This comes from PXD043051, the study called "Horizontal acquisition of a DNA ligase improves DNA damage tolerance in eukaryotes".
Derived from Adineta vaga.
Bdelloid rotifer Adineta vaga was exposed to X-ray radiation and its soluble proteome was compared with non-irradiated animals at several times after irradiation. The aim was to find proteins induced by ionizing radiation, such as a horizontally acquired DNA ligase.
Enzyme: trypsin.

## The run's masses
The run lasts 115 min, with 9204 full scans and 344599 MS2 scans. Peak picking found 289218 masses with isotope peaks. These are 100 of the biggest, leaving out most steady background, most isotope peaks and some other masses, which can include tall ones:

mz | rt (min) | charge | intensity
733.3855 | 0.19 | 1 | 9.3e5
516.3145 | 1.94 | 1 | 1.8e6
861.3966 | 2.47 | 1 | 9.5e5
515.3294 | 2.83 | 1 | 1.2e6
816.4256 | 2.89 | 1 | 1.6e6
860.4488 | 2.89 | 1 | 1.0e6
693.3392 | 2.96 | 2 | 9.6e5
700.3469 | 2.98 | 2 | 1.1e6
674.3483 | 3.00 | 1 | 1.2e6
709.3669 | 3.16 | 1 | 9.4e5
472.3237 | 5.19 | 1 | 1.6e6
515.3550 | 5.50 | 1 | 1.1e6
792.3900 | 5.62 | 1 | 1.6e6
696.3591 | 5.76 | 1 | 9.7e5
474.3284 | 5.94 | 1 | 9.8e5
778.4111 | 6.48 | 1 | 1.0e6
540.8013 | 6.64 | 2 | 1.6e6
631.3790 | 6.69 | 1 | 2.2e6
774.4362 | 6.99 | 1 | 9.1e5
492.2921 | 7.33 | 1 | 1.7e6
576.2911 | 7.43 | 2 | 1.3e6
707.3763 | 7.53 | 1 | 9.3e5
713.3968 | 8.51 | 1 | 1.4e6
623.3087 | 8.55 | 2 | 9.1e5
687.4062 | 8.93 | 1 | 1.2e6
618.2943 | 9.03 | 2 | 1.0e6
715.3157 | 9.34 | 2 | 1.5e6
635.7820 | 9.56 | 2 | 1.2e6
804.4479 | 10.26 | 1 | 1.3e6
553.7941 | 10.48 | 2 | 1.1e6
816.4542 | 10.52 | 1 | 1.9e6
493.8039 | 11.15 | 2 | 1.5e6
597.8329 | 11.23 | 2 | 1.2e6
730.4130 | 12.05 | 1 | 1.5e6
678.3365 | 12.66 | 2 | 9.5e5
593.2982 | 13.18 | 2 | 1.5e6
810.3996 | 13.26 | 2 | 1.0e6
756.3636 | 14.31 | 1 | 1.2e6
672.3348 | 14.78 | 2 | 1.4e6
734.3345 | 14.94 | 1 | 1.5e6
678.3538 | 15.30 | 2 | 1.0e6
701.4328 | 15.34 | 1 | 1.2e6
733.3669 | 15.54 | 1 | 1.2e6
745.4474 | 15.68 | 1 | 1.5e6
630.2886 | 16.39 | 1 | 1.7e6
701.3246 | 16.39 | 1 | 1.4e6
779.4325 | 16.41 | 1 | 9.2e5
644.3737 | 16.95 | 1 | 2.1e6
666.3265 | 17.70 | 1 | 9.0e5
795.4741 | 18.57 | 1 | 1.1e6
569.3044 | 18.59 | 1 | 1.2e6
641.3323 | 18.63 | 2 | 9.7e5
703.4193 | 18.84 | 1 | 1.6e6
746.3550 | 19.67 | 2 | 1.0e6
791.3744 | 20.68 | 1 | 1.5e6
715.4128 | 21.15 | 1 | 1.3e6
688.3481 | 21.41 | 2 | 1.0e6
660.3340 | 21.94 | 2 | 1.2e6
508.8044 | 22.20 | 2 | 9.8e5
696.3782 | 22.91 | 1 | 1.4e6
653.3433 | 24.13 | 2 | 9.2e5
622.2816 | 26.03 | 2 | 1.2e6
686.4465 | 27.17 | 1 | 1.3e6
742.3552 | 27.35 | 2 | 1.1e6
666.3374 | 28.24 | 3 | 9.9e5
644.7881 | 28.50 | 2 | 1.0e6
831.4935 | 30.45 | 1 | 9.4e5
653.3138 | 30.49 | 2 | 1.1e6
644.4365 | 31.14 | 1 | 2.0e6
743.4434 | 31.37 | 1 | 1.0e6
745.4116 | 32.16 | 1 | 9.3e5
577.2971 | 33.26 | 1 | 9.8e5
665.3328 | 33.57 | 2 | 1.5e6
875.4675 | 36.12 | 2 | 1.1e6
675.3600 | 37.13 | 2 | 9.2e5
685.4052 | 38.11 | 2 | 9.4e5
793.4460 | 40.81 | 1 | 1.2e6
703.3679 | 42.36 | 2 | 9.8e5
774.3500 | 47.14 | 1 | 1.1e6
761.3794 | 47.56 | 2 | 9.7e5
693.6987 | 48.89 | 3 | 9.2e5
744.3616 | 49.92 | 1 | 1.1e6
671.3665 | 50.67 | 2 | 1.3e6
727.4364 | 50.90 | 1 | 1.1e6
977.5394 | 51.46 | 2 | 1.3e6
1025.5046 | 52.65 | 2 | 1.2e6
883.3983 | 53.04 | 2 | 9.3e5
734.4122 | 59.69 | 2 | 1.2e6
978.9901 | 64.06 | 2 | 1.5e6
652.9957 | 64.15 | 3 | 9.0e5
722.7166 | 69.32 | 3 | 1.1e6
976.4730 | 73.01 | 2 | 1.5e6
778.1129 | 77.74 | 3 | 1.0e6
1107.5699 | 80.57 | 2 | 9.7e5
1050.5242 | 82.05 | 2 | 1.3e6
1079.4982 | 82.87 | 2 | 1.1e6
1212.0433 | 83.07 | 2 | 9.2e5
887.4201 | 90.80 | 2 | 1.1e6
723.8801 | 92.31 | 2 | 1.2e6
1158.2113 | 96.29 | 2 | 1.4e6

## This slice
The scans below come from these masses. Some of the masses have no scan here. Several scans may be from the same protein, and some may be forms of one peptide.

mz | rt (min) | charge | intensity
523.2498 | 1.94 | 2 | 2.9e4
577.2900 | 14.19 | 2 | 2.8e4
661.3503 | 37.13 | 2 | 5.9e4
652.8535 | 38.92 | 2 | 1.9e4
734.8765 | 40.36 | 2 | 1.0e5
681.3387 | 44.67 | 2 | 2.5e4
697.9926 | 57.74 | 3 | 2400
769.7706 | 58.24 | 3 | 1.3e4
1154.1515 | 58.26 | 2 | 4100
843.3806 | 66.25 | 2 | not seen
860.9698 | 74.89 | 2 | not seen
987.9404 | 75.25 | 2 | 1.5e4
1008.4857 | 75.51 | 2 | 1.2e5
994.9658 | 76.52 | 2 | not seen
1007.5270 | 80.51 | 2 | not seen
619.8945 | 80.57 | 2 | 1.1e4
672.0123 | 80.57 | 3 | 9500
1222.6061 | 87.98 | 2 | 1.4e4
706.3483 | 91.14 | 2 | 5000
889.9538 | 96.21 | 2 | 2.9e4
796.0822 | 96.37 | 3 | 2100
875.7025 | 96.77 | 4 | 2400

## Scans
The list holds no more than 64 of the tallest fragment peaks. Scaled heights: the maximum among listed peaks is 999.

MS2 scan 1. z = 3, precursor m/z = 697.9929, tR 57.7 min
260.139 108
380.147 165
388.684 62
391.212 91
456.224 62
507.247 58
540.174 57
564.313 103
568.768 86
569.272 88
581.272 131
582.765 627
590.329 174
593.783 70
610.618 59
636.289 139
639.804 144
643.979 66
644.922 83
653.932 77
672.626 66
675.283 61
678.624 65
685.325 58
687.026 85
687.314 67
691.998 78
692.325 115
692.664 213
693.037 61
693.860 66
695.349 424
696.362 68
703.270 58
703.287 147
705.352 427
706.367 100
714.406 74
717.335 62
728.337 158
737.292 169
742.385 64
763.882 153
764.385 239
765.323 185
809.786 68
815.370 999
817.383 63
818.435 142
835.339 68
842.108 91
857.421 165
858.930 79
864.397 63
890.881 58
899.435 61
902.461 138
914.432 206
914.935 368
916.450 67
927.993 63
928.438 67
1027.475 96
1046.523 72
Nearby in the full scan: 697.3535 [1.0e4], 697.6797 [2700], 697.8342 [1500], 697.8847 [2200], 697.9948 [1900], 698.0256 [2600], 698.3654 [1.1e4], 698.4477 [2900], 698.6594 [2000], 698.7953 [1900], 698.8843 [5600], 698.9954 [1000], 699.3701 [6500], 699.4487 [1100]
Peak identities: b3 at 380.147, y7-NH3++ at 456.224, y4 at 581.272, b9++ at 582.765, precursor-H2O+++ at 691.998, precursor-NH3+++ at 692.325, precursor-NH3+++ isotope at 692.664, y11++ at 695.349, b5 at 703.287, y5 at 728.337, y12++ at 763.882, y12++ isotope at 764.385, y6 at 815.370, y14++ at 914.432, y14++ isotope at 914.935, b8 at 1027.475
Putative IDs:
1. TYDWHPLNHISFYENR | very strong

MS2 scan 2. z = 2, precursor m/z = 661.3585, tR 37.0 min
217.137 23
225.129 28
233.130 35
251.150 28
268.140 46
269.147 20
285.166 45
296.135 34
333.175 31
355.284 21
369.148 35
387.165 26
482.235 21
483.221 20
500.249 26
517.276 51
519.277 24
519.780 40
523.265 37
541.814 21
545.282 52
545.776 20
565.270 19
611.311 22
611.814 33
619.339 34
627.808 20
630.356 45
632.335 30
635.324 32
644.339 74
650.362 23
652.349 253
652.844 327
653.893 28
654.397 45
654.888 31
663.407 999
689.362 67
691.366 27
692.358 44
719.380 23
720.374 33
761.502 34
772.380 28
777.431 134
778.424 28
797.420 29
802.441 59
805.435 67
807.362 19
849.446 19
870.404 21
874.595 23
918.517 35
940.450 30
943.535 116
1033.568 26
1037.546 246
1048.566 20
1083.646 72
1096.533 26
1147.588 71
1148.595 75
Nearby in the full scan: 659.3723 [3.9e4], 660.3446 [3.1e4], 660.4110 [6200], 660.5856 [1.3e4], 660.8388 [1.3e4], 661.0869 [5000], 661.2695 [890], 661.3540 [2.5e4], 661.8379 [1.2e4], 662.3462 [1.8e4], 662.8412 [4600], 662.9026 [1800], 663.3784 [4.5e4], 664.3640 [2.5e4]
Peak identities: b2-NH3 at 268.140, b2 at 285.166, y3-NH3 at 387.165, y4-NH3 at 500.249, y4 at 517.276, y8++ at 519.277, b4 at 545.282, y5 at 630.356, precursor-H2O++ at 652.349, precursor-NH3++ at 652.844, b5 at 692.358, y6 at 777.431, b6 at 805.435, b7 at 918.517, y8 at 1037.546, b9 at 1147.588, b9 isotope at 1148.595
Putative IDs:
1. QRPYFILNDR | very strong

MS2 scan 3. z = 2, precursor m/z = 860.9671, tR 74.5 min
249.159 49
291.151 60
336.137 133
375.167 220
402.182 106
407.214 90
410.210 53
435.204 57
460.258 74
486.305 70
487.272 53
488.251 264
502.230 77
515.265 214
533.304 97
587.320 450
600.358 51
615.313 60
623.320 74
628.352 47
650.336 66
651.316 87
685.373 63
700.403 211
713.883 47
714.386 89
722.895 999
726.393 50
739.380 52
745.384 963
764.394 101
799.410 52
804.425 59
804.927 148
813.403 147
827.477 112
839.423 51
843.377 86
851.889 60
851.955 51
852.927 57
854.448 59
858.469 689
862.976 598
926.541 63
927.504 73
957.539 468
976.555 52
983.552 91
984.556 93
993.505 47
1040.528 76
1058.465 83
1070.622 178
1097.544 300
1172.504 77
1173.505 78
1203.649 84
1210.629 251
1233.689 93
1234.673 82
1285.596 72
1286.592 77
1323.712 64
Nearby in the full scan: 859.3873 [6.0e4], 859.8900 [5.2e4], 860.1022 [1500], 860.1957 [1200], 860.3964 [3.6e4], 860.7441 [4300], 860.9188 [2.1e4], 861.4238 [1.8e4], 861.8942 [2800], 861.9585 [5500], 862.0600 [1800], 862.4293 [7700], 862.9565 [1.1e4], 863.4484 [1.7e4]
Peak identities: a2 at 249.159, internal-YPN at 375.167, a4 at 460.258, b4 at 488.251, y5 at 533.304, internal-PNYLV at 587.320, a5 at 623.320, b5 at 651.316, internal-PNYLVL at 700.403, y13-H2O++ at 713.883, y13-NH3++ at 714.386, y13++ at 722.895, y7 at 745.384, b6 at 764.394, y14++ at 804.425, precursor-H2O++ at 851.955, y8 at 858.469, y9 at 957.539, b8 at 976.555, y10 at 1070.622, y11 at 1233.689
Putative IDs:
1. LYPNYLVLPDGSTIR | very strong

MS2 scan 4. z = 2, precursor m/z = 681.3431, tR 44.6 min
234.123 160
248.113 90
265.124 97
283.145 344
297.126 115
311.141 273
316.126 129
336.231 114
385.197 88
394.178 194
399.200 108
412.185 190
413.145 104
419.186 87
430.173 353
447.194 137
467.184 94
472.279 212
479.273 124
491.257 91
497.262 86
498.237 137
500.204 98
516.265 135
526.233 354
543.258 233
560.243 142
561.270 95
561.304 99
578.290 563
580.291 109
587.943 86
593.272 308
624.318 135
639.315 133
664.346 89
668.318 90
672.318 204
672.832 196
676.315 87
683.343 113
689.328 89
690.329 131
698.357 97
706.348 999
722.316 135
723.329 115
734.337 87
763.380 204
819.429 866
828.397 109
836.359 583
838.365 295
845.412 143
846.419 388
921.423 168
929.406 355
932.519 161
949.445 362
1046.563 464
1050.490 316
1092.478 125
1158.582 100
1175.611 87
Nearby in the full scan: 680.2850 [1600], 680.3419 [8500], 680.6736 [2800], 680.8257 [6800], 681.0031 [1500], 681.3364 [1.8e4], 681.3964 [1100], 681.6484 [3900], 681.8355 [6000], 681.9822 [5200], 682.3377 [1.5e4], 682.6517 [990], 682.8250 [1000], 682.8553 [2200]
Peak identities: b2 at 316.126, b3-NH3 at 413.145, b3 at 430.173, y4 at 491.257, b4-NH3 at 526.233, b4 at 543.258, y5-NH3 at 561.270, y5 at 578.290, b5-NH3 at 639.315, precursor-NH3++ at 672.832, y6-NH3 at 689.328, y6 at 706.348, y7 at 819.429, y8 at 932.519, y9 at 1046.563, y10-NH3 at 1158.582, y10 at 1175.611
Putative IDs:
1. WENLLQSTSQR | very strong

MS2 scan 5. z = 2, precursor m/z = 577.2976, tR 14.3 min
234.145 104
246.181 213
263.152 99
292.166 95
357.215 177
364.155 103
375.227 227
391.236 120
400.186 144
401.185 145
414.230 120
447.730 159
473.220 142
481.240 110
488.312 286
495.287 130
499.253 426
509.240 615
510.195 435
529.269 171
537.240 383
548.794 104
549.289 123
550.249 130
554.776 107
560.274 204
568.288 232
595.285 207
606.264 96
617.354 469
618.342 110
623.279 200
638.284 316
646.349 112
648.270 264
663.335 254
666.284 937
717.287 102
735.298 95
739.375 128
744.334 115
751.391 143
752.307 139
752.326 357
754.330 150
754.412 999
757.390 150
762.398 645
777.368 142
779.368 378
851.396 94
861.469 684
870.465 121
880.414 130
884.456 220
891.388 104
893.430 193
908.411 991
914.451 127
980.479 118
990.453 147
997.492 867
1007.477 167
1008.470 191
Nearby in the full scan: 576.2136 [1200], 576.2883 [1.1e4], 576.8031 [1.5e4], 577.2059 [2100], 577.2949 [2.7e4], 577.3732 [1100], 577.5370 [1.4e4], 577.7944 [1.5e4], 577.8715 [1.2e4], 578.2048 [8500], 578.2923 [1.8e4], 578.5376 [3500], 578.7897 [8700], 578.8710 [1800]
Peak identities: y2 at 246.181, y3-H2O at 357.215, y3 at 375.227, b4 at 400.186, y4 at 488.312, y8++ at 499.253, internal-EHEI at 509.240, internal-NEHE at 510.195, b5 at 537.240, y9++ at 548.794, precursor-H2O++ at 568.288, y5 at 617.354, b6-H2O at 648.270, b6 at 666.284, y6 at 754.412, b7 at 779.368, a8 at 880.414, b8-NH3 at 891.388, b8 at 908.411, y8-NH3 at 980.479, b9-NH3 at 990.453, y8 at 997.492, b9 at 1007.477
Putative IDs:
1. GVNEHEIEVK | very strong
Probably mixed in: YKVVLNSDSK [z=2] - y2 at 234.145, b2 at 292.166, b3 at 391.236, y5 at 550.249, y6 at 663.335, y7 at 762.398, y8 at 861.469

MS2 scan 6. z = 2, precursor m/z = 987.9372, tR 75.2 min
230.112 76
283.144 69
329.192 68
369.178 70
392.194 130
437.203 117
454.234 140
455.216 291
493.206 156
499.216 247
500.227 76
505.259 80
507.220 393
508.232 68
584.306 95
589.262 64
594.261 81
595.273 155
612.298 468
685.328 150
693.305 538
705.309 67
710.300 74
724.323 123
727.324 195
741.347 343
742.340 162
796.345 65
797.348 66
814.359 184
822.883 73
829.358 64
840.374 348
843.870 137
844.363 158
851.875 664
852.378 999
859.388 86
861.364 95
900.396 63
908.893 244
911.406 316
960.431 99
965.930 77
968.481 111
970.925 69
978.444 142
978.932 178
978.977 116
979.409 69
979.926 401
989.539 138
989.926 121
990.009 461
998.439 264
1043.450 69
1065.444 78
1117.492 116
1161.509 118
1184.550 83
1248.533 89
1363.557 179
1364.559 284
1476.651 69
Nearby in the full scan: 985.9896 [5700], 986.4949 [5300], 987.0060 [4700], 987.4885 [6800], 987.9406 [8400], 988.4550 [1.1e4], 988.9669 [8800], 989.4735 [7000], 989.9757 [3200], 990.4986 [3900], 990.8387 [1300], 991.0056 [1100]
Peak identities: y3 at 392.194, internal-PEID at 455.216, b5 at 499.216, y4 at 507.220, a6 at 584.306, b6-NH3 at 595.273, b6 at 612.298, y5 at 693.305, internal-PEIDSY at 705.309, b7-NH3 at 710.300, b7 at 727.324, b8-H2O at 796.345, b8-H2O isotope at 797.348, b8 at 814.359, y6 at 840.374, y14++ at 851.875, y14++ isotope at 852.378, y15-NH3++ at 900.396, y15++ at 908.893, y7 at 911.406, precursor-H2O++ at 978.932, precursor-NH3++ at 979.409, y8 at 998.439, b11-H2O at 1117.492, y9 at 1161.509, y10 at 1248.533, y11 at 1363.557, y11 isotope at 1364.559, y12 at 1476.651
Putative IDs:
1. GTNPEIDSYSAFWDNMK | very strong

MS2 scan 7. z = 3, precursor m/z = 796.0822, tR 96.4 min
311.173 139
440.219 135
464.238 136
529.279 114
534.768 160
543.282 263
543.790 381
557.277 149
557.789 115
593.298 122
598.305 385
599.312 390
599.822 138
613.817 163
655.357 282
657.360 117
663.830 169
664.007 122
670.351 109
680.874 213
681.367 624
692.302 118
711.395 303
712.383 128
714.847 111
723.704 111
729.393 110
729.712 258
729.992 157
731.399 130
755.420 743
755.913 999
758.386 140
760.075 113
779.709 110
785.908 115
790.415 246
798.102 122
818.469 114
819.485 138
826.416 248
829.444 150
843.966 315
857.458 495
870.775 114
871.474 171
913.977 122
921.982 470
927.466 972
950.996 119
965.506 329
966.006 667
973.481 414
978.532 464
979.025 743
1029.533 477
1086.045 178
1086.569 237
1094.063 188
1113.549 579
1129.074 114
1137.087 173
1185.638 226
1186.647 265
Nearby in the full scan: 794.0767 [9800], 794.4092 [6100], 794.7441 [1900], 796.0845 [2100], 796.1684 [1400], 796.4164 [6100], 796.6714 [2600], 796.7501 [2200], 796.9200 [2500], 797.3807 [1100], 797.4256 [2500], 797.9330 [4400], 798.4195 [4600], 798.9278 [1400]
Peak identities: b3-H2O at 311.173, b4-NH3 at 440.219, b11++ at 663.830, y11++ at 680.874, precursor-NH3+++ at 790.415, y7 at 818.469, y14++ at 843.966, b8 at 927.466, y16++ at 965.506, y16++ isotope at 966.006, y17++ at 1029.533, y19++ at 1137.087
Putative IDs:
1. LSQQNENLVHYIESWLTLAK | strong

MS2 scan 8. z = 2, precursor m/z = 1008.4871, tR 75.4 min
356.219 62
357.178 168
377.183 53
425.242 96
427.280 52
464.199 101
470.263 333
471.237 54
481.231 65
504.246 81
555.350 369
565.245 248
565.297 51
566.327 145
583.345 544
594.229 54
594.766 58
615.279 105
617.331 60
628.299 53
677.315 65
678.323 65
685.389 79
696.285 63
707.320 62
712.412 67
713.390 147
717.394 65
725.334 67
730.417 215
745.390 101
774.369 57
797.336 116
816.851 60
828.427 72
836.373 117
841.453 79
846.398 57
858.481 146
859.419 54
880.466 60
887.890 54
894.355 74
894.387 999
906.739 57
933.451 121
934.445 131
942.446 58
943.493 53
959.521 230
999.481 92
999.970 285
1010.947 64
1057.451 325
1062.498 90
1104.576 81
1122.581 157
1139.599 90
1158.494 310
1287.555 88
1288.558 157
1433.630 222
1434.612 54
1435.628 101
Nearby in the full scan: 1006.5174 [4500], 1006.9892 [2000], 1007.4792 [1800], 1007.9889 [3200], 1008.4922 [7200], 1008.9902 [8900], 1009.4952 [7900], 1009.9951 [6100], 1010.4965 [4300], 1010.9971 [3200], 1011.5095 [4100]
Peak identities: b3 at 356.219, internal-IEN at 357.178, internal-FQT at 377.183, y4 at 464.199, b4 at 470.263, internal-ENIF at 504.246, a5 at 555.350, y5 at 565.245, b5-NH3 at 566.327, b5 at 583.345, y6 at 696.285, b6-H2O at 712.412, b6-NH3 at 713.390, b6 at 730.417, y7 at 797.336, b7-NH3 at 841.453, b7 at 858.481, y8 at 894.387, b8 at 959.521, precursor-H2O++ at 999.481, precursor-NH3++ at 999.970, y9 at 1057.451, b9-H2O at 1104.576, b9 at 1122.581, y10 at 1158.494, y12 at 1433.630
Putative IDs:
1. IIENIFQTYPTMTDDSK | very strong

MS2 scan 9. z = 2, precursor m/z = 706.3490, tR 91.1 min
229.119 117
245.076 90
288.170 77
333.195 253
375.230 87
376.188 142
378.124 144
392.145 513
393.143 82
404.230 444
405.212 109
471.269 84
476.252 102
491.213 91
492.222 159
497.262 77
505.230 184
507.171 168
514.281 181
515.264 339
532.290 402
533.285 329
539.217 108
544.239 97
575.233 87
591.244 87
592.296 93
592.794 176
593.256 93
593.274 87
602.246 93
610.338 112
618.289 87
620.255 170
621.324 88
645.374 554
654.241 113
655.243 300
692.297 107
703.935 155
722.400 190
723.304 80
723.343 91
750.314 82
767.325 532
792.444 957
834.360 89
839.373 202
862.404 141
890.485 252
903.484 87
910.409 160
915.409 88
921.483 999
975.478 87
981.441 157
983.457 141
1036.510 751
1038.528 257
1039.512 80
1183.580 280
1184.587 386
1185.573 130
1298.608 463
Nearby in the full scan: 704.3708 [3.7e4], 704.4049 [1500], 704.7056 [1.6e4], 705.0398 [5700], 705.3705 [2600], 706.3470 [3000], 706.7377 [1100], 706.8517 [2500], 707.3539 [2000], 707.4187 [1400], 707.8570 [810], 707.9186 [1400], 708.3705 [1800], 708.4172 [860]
Peak identities: b2 at 229.119, internal-DE at 245.076, y2 at 333.195, b3 at 376.188, internal-FDE at 392.145, y3 at 404.230, b4 at 491.213, internal-DEFL at 505.230, internal-DFDE at 507.171, y4-H2O at 514.281, y4-NH3 at 515.264, y4 at 532.290, internal-FDEF at 539.217, y9++ at 592.296, b5-H2O at 602.246, b5 at 620.255, y5 at 645.374, b6 at 767.325, y6 at 792.444, b7-H2O at 862.404, y7-H2O at 903.484, y7 at 921.483, y8 at 1036.510, y9 at 1183.580, y9 isotope at 1184.587, y10 at 1298.608
Putative IDs:
1. IDFDEFLQAWK | very strong

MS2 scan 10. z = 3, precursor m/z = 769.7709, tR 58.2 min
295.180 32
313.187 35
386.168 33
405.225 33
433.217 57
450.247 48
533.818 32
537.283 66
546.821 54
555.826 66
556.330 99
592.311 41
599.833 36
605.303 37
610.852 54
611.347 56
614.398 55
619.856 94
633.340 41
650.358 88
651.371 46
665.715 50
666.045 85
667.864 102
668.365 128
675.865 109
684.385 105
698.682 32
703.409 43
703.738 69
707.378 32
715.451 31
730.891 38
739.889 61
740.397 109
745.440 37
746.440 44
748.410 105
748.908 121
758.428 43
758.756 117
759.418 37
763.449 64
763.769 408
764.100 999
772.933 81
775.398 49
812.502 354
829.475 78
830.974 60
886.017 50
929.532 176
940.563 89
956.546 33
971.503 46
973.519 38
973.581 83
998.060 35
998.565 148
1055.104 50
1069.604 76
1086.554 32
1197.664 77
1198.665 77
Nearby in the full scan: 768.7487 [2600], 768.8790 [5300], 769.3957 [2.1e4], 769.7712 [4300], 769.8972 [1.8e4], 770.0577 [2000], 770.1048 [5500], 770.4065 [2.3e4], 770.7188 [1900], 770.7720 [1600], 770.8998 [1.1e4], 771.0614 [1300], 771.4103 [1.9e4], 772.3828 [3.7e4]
Peak identities: b3-H2O at 295.180, b3 at 313.187, internal-QEQ at 386.168, b4-NH3 at 433.217, b4 at 450.247, b5 at 537.283, b6-NH3 at 633.340, b6 at 650.358, y17+++ at 665.715, y17+++ isotope at 666.045, b12-H2O++ at 668.365, y18+++ at 703.409, y18+++ isotope at 703.738, b7-H2O at 745.440, b7 at 763.449, precursor-H2O+++ at 763.769, precursor-NH3+++ at 764.100, y13++ at 772.933, y14++ at 829.475, y15++ at 886.017, y16++ at 929.532, y17++ at 998.060
Putative IDs:
1. QALHSILPVHQEQPTLLNIR | strong

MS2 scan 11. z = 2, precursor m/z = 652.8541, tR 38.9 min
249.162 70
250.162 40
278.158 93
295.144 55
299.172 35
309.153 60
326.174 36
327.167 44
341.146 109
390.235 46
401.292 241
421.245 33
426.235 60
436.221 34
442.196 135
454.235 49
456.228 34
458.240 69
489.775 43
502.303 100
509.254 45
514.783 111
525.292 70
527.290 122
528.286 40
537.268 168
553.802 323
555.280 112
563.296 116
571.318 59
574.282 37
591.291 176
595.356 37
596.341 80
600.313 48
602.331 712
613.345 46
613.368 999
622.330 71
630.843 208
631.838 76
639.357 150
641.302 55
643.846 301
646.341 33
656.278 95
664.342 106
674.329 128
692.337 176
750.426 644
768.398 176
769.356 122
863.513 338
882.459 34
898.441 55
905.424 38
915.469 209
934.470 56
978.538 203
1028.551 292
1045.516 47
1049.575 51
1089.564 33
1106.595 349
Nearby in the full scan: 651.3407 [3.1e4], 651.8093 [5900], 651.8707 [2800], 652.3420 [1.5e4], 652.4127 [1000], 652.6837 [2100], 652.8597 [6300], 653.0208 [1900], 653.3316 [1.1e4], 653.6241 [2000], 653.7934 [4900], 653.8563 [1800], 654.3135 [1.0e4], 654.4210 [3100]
Peak identities: a4 at 299.172, b4-H2O at 309.153, internal-PDL at 326.174, b4 at 327.167, internal-PGAD at 341.146, y3 at 401.292, b5 at 442.196, y8++ at 489.775, b10++ at 509.254, y9++ at 525.292, b6-H2O at 537.268, y10++ at 553.802, b6 at 555.280, internal-PGADLH at 591.291, y5-H2O at 595.356, y5-NH3 at 596.341, y11++ at 602.331, y5 at 613.368, precursor-H2O++ at 643.846, a7 at 664.342, b7-H2O at 674.329, b7 at 692.337, y6 at 750.426, y7 at 863.513, y8 at 978.538, y9 at 1049.575, y10-NH3 at 1089.564, y10 at 1106.595
Putative IDs:
1. TPGADLHPDLIR | very strong

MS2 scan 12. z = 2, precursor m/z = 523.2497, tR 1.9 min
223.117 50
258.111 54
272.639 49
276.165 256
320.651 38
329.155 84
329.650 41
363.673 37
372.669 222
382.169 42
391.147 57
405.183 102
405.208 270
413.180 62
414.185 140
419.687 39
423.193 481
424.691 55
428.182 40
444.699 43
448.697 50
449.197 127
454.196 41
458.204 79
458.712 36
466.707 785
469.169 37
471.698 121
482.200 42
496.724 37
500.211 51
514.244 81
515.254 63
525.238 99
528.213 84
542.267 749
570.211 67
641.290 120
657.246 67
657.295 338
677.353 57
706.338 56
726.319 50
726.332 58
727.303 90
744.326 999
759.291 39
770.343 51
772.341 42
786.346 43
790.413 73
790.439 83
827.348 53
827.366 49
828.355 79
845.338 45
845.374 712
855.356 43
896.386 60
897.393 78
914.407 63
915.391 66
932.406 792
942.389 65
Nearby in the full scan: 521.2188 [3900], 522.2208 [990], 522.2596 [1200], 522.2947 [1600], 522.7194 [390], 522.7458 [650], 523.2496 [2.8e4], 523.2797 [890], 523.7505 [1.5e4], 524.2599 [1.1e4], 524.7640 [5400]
Peak identities: y2 at 276.165, y5++ at 329.155, y6++ at 372.669, internal-STSD at 391.147, y3 at 405.208, y7-H2O++ at 414.185, y7++ at 423.193, y8++ at 466.707, internal-SDHE at 469.169, precursor-H2O++ at 514.244, y4-NH3 at 525.238, y4 at 542.267, b6 at 641.290, y5 at 657.295, y6-H2O at 726.319, y6-NH3 at 727.303, y6 at 744.326, y7-H2O at 827.366, y7-NH3 at 828.355, y7 at 845.374, y8-H2O at 914.407, y8-NH3 at 915.391, y8 at 932.406
Putative IDs:
1. LSTSDHETR | very strong

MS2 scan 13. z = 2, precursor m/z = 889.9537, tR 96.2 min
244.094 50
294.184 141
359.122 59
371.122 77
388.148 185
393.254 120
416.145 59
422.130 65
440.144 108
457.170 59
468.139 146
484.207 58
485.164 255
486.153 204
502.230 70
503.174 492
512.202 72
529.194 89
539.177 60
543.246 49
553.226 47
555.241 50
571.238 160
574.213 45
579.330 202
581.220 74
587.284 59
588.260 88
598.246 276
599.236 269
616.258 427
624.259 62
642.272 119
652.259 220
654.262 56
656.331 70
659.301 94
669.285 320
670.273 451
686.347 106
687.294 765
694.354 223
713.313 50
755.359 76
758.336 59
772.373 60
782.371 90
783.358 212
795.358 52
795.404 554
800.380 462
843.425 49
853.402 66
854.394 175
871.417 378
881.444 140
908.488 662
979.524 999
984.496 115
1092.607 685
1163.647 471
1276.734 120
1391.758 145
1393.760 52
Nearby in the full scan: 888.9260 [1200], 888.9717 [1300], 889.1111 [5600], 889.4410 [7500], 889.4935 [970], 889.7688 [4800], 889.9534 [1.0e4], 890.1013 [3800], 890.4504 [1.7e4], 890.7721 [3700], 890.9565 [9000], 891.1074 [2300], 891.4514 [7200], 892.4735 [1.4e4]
Peak identities: internal-NE at 244.094, y2 at 294.184, internal-NED at 359.122, b4-NH3 at 371.122, b4 at 388.148, y3 at 393.254, internal-GNED at 416.145, b5-H2O at 485.164, internal-TDWV at 502.230, b5 at 503.174, y4 at 579.330, a6 at 588.260, b6-H2O at 598.246, b6-NH3 at 599.236, b6 at 616.258, a7 at 659.301, b7-H2O at 669.285, b7-NH3 at 670.273, b7 at 687.294, y5 at 694.354, b8-H2O at 782.371, b8-NH3 at 783.358, y6 at 795.404, b8 at 800.380, a9 at 843.425, b9-H2O at 853.402, b9-NH3 at 854.394, b9 at 871.417, precursor-NH3++ at 881.444, y7 at 908.488, y8 at 979.524, b10 at 984.496, y9 at 1092.607, y10 at 1163.647, y11 at 1276.734, y12 at 1391.758
Putative IDs:
1. SGNEDLALALTDWVFK | very strong

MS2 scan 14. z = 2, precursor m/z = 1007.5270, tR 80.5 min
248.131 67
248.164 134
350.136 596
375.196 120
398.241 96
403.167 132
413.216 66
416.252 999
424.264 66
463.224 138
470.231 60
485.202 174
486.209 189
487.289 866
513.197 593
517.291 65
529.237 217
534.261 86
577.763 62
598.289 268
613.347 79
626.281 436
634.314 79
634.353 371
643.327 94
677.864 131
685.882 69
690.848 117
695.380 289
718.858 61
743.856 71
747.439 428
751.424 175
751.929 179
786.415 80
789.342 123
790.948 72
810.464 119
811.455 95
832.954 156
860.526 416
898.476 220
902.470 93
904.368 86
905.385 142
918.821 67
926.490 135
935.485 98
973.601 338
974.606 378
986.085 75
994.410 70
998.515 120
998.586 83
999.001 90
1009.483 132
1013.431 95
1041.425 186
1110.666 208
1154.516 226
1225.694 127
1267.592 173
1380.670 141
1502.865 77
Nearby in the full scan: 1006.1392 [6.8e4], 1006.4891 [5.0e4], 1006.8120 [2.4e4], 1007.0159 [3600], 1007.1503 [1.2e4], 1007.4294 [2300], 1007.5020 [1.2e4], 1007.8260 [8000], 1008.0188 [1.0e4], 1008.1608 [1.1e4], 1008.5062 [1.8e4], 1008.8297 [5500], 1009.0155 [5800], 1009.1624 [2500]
Peak identities: y2 at 248.164, b3 at 350.136, y4-H2O at 398.241, y4 at 416.252, a4 at 485.202, y5 at 487.289, b4 at 513.197, internal-IYDH at 529.237, b9++ at 577.763, a5 at 598.289, y11++ at 613.347, b5 at 626.281, b10++ at 634.314, y6 at 634.353, y12-H2O++ at 685.882, b11++ at 690.848, y7 at 747.439, y13++ at 751.424, y13++ isotope at 751.929, b6 at 789.342, y14++ at 832.954, y8 at 860.526, b7 at 904.368, y9 at 973.601, y9 isotope at 974.606, precursor-H2O++ at 998.515, precursor-NH3++ at 999.001, a8 at 1013.431, b8 at 1041.425, y10 at 1110.666, b9 at 1154.516, y11 at 1225.694, b10 at 1267.592, b11 at 1380.670
Putative IDs:
1. YGEYIYDHIILFAPATK | very strong

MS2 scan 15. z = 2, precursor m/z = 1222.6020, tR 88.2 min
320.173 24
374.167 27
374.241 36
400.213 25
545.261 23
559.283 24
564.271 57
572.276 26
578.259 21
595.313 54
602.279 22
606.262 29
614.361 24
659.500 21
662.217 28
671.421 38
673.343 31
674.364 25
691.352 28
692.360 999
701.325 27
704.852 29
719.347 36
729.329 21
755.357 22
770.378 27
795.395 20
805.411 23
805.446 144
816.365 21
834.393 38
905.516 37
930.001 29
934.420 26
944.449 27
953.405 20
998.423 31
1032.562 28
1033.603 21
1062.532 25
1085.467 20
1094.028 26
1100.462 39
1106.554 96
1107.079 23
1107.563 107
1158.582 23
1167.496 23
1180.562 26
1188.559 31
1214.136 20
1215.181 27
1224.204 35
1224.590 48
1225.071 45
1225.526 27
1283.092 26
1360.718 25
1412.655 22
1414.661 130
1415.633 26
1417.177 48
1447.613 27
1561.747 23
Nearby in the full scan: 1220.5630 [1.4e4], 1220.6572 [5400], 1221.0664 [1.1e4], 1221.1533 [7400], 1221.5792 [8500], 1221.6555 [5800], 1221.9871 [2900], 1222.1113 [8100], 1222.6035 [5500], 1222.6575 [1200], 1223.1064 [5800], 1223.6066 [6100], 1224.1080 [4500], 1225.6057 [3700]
Peak identities: y5 at 595.313, b5 at 606.262, a6 at 691.352, y6 at 692.360, b6-H2O at 701.325, b6 at 719.347, y7 at 805.446, b7-H2O at 816.365, y9 at 1032.562, y19++ at 1106.554, b10-H2O at 1167.496, b12 at 1412.655
Putative IDs:
1. TMPFELDYSTNIQVIPPYTSK | strong

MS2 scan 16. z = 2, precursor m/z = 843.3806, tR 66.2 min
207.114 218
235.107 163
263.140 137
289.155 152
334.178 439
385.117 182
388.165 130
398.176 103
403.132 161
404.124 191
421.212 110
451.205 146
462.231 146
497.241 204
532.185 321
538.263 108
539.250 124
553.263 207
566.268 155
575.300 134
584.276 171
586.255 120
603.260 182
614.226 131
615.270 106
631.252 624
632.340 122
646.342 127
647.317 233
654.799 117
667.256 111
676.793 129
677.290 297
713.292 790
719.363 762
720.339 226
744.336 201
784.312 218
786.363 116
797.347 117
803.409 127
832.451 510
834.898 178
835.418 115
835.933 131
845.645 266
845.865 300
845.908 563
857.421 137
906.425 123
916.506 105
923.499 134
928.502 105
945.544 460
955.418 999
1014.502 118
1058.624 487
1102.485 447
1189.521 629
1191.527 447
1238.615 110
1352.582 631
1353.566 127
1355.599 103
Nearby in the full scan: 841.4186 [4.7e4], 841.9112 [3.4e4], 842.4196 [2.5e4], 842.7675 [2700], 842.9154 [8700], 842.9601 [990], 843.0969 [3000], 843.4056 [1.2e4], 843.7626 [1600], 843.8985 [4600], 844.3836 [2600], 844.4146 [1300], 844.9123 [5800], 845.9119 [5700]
Peak identities: a2 at 207.114, b2 at 235.107, b3 at 334.178, b4 at 497.241, y4 at 553.263, b5-H2O at 566.268, b5 at 584.276, y9-H2O++ at 586.255, y10++ at 676.793, y5 at 713.292, y7 at 955.418, y8 at 1102.485, y9 at 1189.521, y10 at 1352.582
Putative IDs:
1. AYVYSFLEC[+57.0215]YNEK | very strong

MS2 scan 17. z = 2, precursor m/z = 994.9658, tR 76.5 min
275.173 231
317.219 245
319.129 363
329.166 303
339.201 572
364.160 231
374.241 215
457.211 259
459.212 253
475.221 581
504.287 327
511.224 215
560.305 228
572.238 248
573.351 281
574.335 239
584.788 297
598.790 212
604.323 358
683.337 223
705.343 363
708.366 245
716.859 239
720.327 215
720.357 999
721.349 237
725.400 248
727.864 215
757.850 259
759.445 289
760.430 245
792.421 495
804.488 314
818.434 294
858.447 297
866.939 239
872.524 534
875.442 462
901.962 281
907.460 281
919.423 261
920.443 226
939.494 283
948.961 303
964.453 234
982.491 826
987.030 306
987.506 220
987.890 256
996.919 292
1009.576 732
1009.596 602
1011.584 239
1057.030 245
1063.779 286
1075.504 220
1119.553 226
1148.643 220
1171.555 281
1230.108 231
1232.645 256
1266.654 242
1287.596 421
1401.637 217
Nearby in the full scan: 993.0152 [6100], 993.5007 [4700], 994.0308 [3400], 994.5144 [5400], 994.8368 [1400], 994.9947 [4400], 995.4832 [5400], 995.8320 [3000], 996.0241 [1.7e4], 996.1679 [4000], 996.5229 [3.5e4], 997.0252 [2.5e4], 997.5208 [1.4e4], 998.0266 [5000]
Peak identities: y3 at 374.241, b4-H2O at 457.211, b4 at 475.221, y13++ at 757.850, y7 at 792.421, y8 at 907.460, b8 at 919.423, y16-H2O++ at 920.443, y12 at 1401.637
Putative IDs:
1. MEITLDTDYDPSAYLNK | strong

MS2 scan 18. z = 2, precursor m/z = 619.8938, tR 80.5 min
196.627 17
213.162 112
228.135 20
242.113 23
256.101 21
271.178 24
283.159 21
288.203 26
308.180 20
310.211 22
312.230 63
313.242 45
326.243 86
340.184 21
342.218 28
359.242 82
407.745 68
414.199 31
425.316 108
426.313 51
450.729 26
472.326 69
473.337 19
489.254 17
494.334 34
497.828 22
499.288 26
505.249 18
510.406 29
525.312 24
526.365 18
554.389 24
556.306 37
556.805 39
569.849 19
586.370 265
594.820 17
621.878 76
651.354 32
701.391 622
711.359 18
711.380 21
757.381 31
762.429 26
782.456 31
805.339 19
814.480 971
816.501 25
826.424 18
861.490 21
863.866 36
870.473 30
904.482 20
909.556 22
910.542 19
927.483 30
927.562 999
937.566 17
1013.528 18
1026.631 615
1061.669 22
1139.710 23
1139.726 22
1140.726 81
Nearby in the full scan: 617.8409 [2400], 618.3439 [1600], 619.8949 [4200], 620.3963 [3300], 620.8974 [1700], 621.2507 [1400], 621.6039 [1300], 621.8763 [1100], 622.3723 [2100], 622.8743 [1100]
Peak identities: b2 at 213.162, internal-NL at 228.135, y2-NH3 at 271.178, y2 at 288.203, b3 at 312.230, internal-LVL at 326.243, y3-NH3 at 342.218, y3 at 359.242, y7++ at 407.745, internal-DNLA at 414.199, b4 at 425.316, y4 at 472.326, y5 at 586.370, y6 at 701.391, y7 at 814.480, y8-H2O at 909.556, y8-NH3 at 910.542, y8 at 927.562, y9 at 1026.631, y10 at 1139.710
Putative IDs:
1. VLVLLDNLAIR | very strong

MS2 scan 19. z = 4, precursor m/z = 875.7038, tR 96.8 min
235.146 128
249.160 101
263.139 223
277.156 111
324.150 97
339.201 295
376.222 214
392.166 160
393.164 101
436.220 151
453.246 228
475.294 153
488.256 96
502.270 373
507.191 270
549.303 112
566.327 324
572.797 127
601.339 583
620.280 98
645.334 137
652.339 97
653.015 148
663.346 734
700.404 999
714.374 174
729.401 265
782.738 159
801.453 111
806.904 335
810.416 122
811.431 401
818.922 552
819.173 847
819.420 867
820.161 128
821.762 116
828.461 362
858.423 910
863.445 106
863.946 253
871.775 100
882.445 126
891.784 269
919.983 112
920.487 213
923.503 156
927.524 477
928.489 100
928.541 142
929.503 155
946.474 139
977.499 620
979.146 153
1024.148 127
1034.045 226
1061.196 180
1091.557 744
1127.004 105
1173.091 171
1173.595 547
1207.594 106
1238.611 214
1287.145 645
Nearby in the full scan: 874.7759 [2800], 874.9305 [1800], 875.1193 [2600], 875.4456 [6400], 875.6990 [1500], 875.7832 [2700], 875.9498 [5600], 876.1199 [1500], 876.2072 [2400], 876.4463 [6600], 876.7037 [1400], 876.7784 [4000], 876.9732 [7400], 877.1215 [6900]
Peak identities: no ion series assigned
Putative IDs: not identified

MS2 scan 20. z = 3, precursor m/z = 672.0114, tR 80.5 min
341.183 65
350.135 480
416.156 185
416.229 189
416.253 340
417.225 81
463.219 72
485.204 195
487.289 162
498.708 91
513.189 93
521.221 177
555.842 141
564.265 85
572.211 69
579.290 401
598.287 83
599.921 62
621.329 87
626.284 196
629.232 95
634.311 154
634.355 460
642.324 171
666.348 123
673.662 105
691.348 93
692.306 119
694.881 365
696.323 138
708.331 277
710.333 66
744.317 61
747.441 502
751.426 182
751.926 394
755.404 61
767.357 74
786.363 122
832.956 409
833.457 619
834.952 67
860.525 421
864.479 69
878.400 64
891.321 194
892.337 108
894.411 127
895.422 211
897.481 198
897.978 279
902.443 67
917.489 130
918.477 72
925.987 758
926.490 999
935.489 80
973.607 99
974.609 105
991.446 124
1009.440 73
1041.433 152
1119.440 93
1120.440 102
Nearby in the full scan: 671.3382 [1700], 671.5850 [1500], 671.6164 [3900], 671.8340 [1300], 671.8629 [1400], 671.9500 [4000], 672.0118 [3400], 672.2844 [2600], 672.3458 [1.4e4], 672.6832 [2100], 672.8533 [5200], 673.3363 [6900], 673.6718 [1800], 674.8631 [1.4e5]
The same neutral mass as scan 14, in a different charge state and at about the same time. Shared peaks include that scan's y4, y5, y6, y7, y8, y9, y13++ and y14++.
Peak identities: internal-APAT at 341.183, b3 at 350.135, internal-YDH at 416.156, y4 at 416.253, internal-GEYI at 463.219, y5 at 487.289, b8++ at 521.221, y10++ at 555.842, a5 at 598.287, b5 at 626.284, b10++ at 634.311, y6 at 634.355, precursor-NH3+++ at 666.348, y12++ at 694.881, y7 at 747.441, y13++ at 751.426, y14++ at 832.956, y14++ isotope at 833.457, y8 at 860.525, y15++ at 897.481, y15++ isotope at 897.978, y16-NH3++ at 917.489, y16++ at 925.987, y16++ isotope at 926.490, y9 at 973.607, y9 isotope at 974.609, b8 at 1041.433
Putative IDs:
1. YGEYIYDHIILFAPATK | strong

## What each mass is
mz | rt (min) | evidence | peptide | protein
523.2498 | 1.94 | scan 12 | LSTSDHETR | Uncharacterized protein (A0A814H2H3)
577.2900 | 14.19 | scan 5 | GVNEHEIEVK | nicotinamidase (A0A813V1U7)
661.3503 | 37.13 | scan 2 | QRPYFILNDR | nicotinamidase (A0A813V1U7)
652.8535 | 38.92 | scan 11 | TPGADLHPDLIR | nicotinamidase (A0A813V1U7)
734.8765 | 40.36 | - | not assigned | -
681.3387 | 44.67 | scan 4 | WENLLQSTSQR | Dystrophin (A0A813NC51)
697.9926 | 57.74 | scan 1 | TYDWHPLNHISFYENR | nicotinamidase (A0A813V1U7)
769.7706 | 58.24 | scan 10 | QALHSILPVHQEQPTLLNIR | Uncharacterized protein (A0A814H2H3)
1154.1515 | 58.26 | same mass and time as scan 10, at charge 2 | QALHSILPVHQEQPTLLNIR | Uncharacterized protein (A0A814H2H3)
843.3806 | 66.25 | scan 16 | AYVYSFLEC[+57.0215]YNEK | GCF C-terminal domain-containing protein (A0A819GEF9)
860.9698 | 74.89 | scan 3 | LYPNYLVLPDGSTIR | 39S ribosomal protein L55, mitochondrial (A0A814SJS6)
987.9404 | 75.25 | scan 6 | GTNPEIDSYSAFWDNMK | nicotinamidase (A0A813V1U7)
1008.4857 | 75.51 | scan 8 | IIENIFQTYPTMTDDSK | GCF C-terminal domain-containing protein (A0A819GEF9)
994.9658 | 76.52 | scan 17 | MEITLDTDYDPSAYLNK | 39S ribosomal protein L55, mitochondrial (A0A814SJS6)
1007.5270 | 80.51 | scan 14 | YGEYIYDHIILFAPATK | Dolichyl-diphosphooligosaccharide--protein glycosyltransferase 48 kDa subunit (A0A814M745)
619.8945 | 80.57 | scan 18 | VLVLLDNLAIR | Dolichyl-diphosphooligosaccharide--protein glycosyltransferase 48 kDa subunit (A0A814M745)
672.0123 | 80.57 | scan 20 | YGEYIYDHIILFAPATK | Dolichyl-diphosphooligosaccharide--protein glycosyltransferase 48 kDa subunit (A0A814M745)
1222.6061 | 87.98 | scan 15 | TMPFELDYSTNIQVIPPYTSK | Uncharacterized protein (A0A814H2H3)
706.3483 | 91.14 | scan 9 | IDFDEFLQAWK | a variant or close relative of nicotinamidase (A0A813V1U7)
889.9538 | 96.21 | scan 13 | SGNEDLALALTDWVFK | Dolichyl-diphosphooligosaccharide--protein glycosyltransferase 48 kDa subunit (A0A814M745)
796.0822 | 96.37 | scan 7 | LSQQNENLVHYIESWLTLAK | Dystrophin (A0A813NC51)
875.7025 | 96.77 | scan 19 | not assigned | -

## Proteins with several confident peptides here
- Scans 1, 2, 5, 6, 9 and 11: 6 peptides of nicotinamidase (XAT740_LOCUS4683, A0A813V1U7, Adineta ricciae) or of its close relatives.
- Scans 3 and 17: 2 peptides of 39S ribosomal protein L55, mitochondrial (XAT740_LOCUS20860, A0A814SJS6, Adineta ricciae). These scans cover residues 33-47 and 86-102 of its 105 residues.
- Scans 4 and 7: 2 peptides of Dystrophin (EDS130_LOCUS1268, A0A813NC51, Adineta ricciae). These scans cover residues 168-187 and 831-841 of its 1494 residues.
- Scans 8 and 16: 2 peptides of GCF C-terminal domain-containing protein (OKA104_LOCUS23003, A0A819GEF9, Adineta steineri). These scans cover residues 439-451 and 695-711 of its 910 residues.
- Scans 10, 12 and 15: 3 peptides of Uncharacterized protein (EDS130_LOCUS3051, A0A814H2H3, Adineta ricciae). These scans cover residues 138-158, 257-265 and 514-533 of its 750 residues.
- Scans 13, 14, 18 and 20: 3 peptides of Dolichyl-diphosphooligosaccharide--protein glycosyltransferase 48 kDa subunit (JYZ213_LOCUS20000, A0A814M745, Adineta steineri). These scans cover residues 31-41, 73-89 and 289-304 of its 462 residues.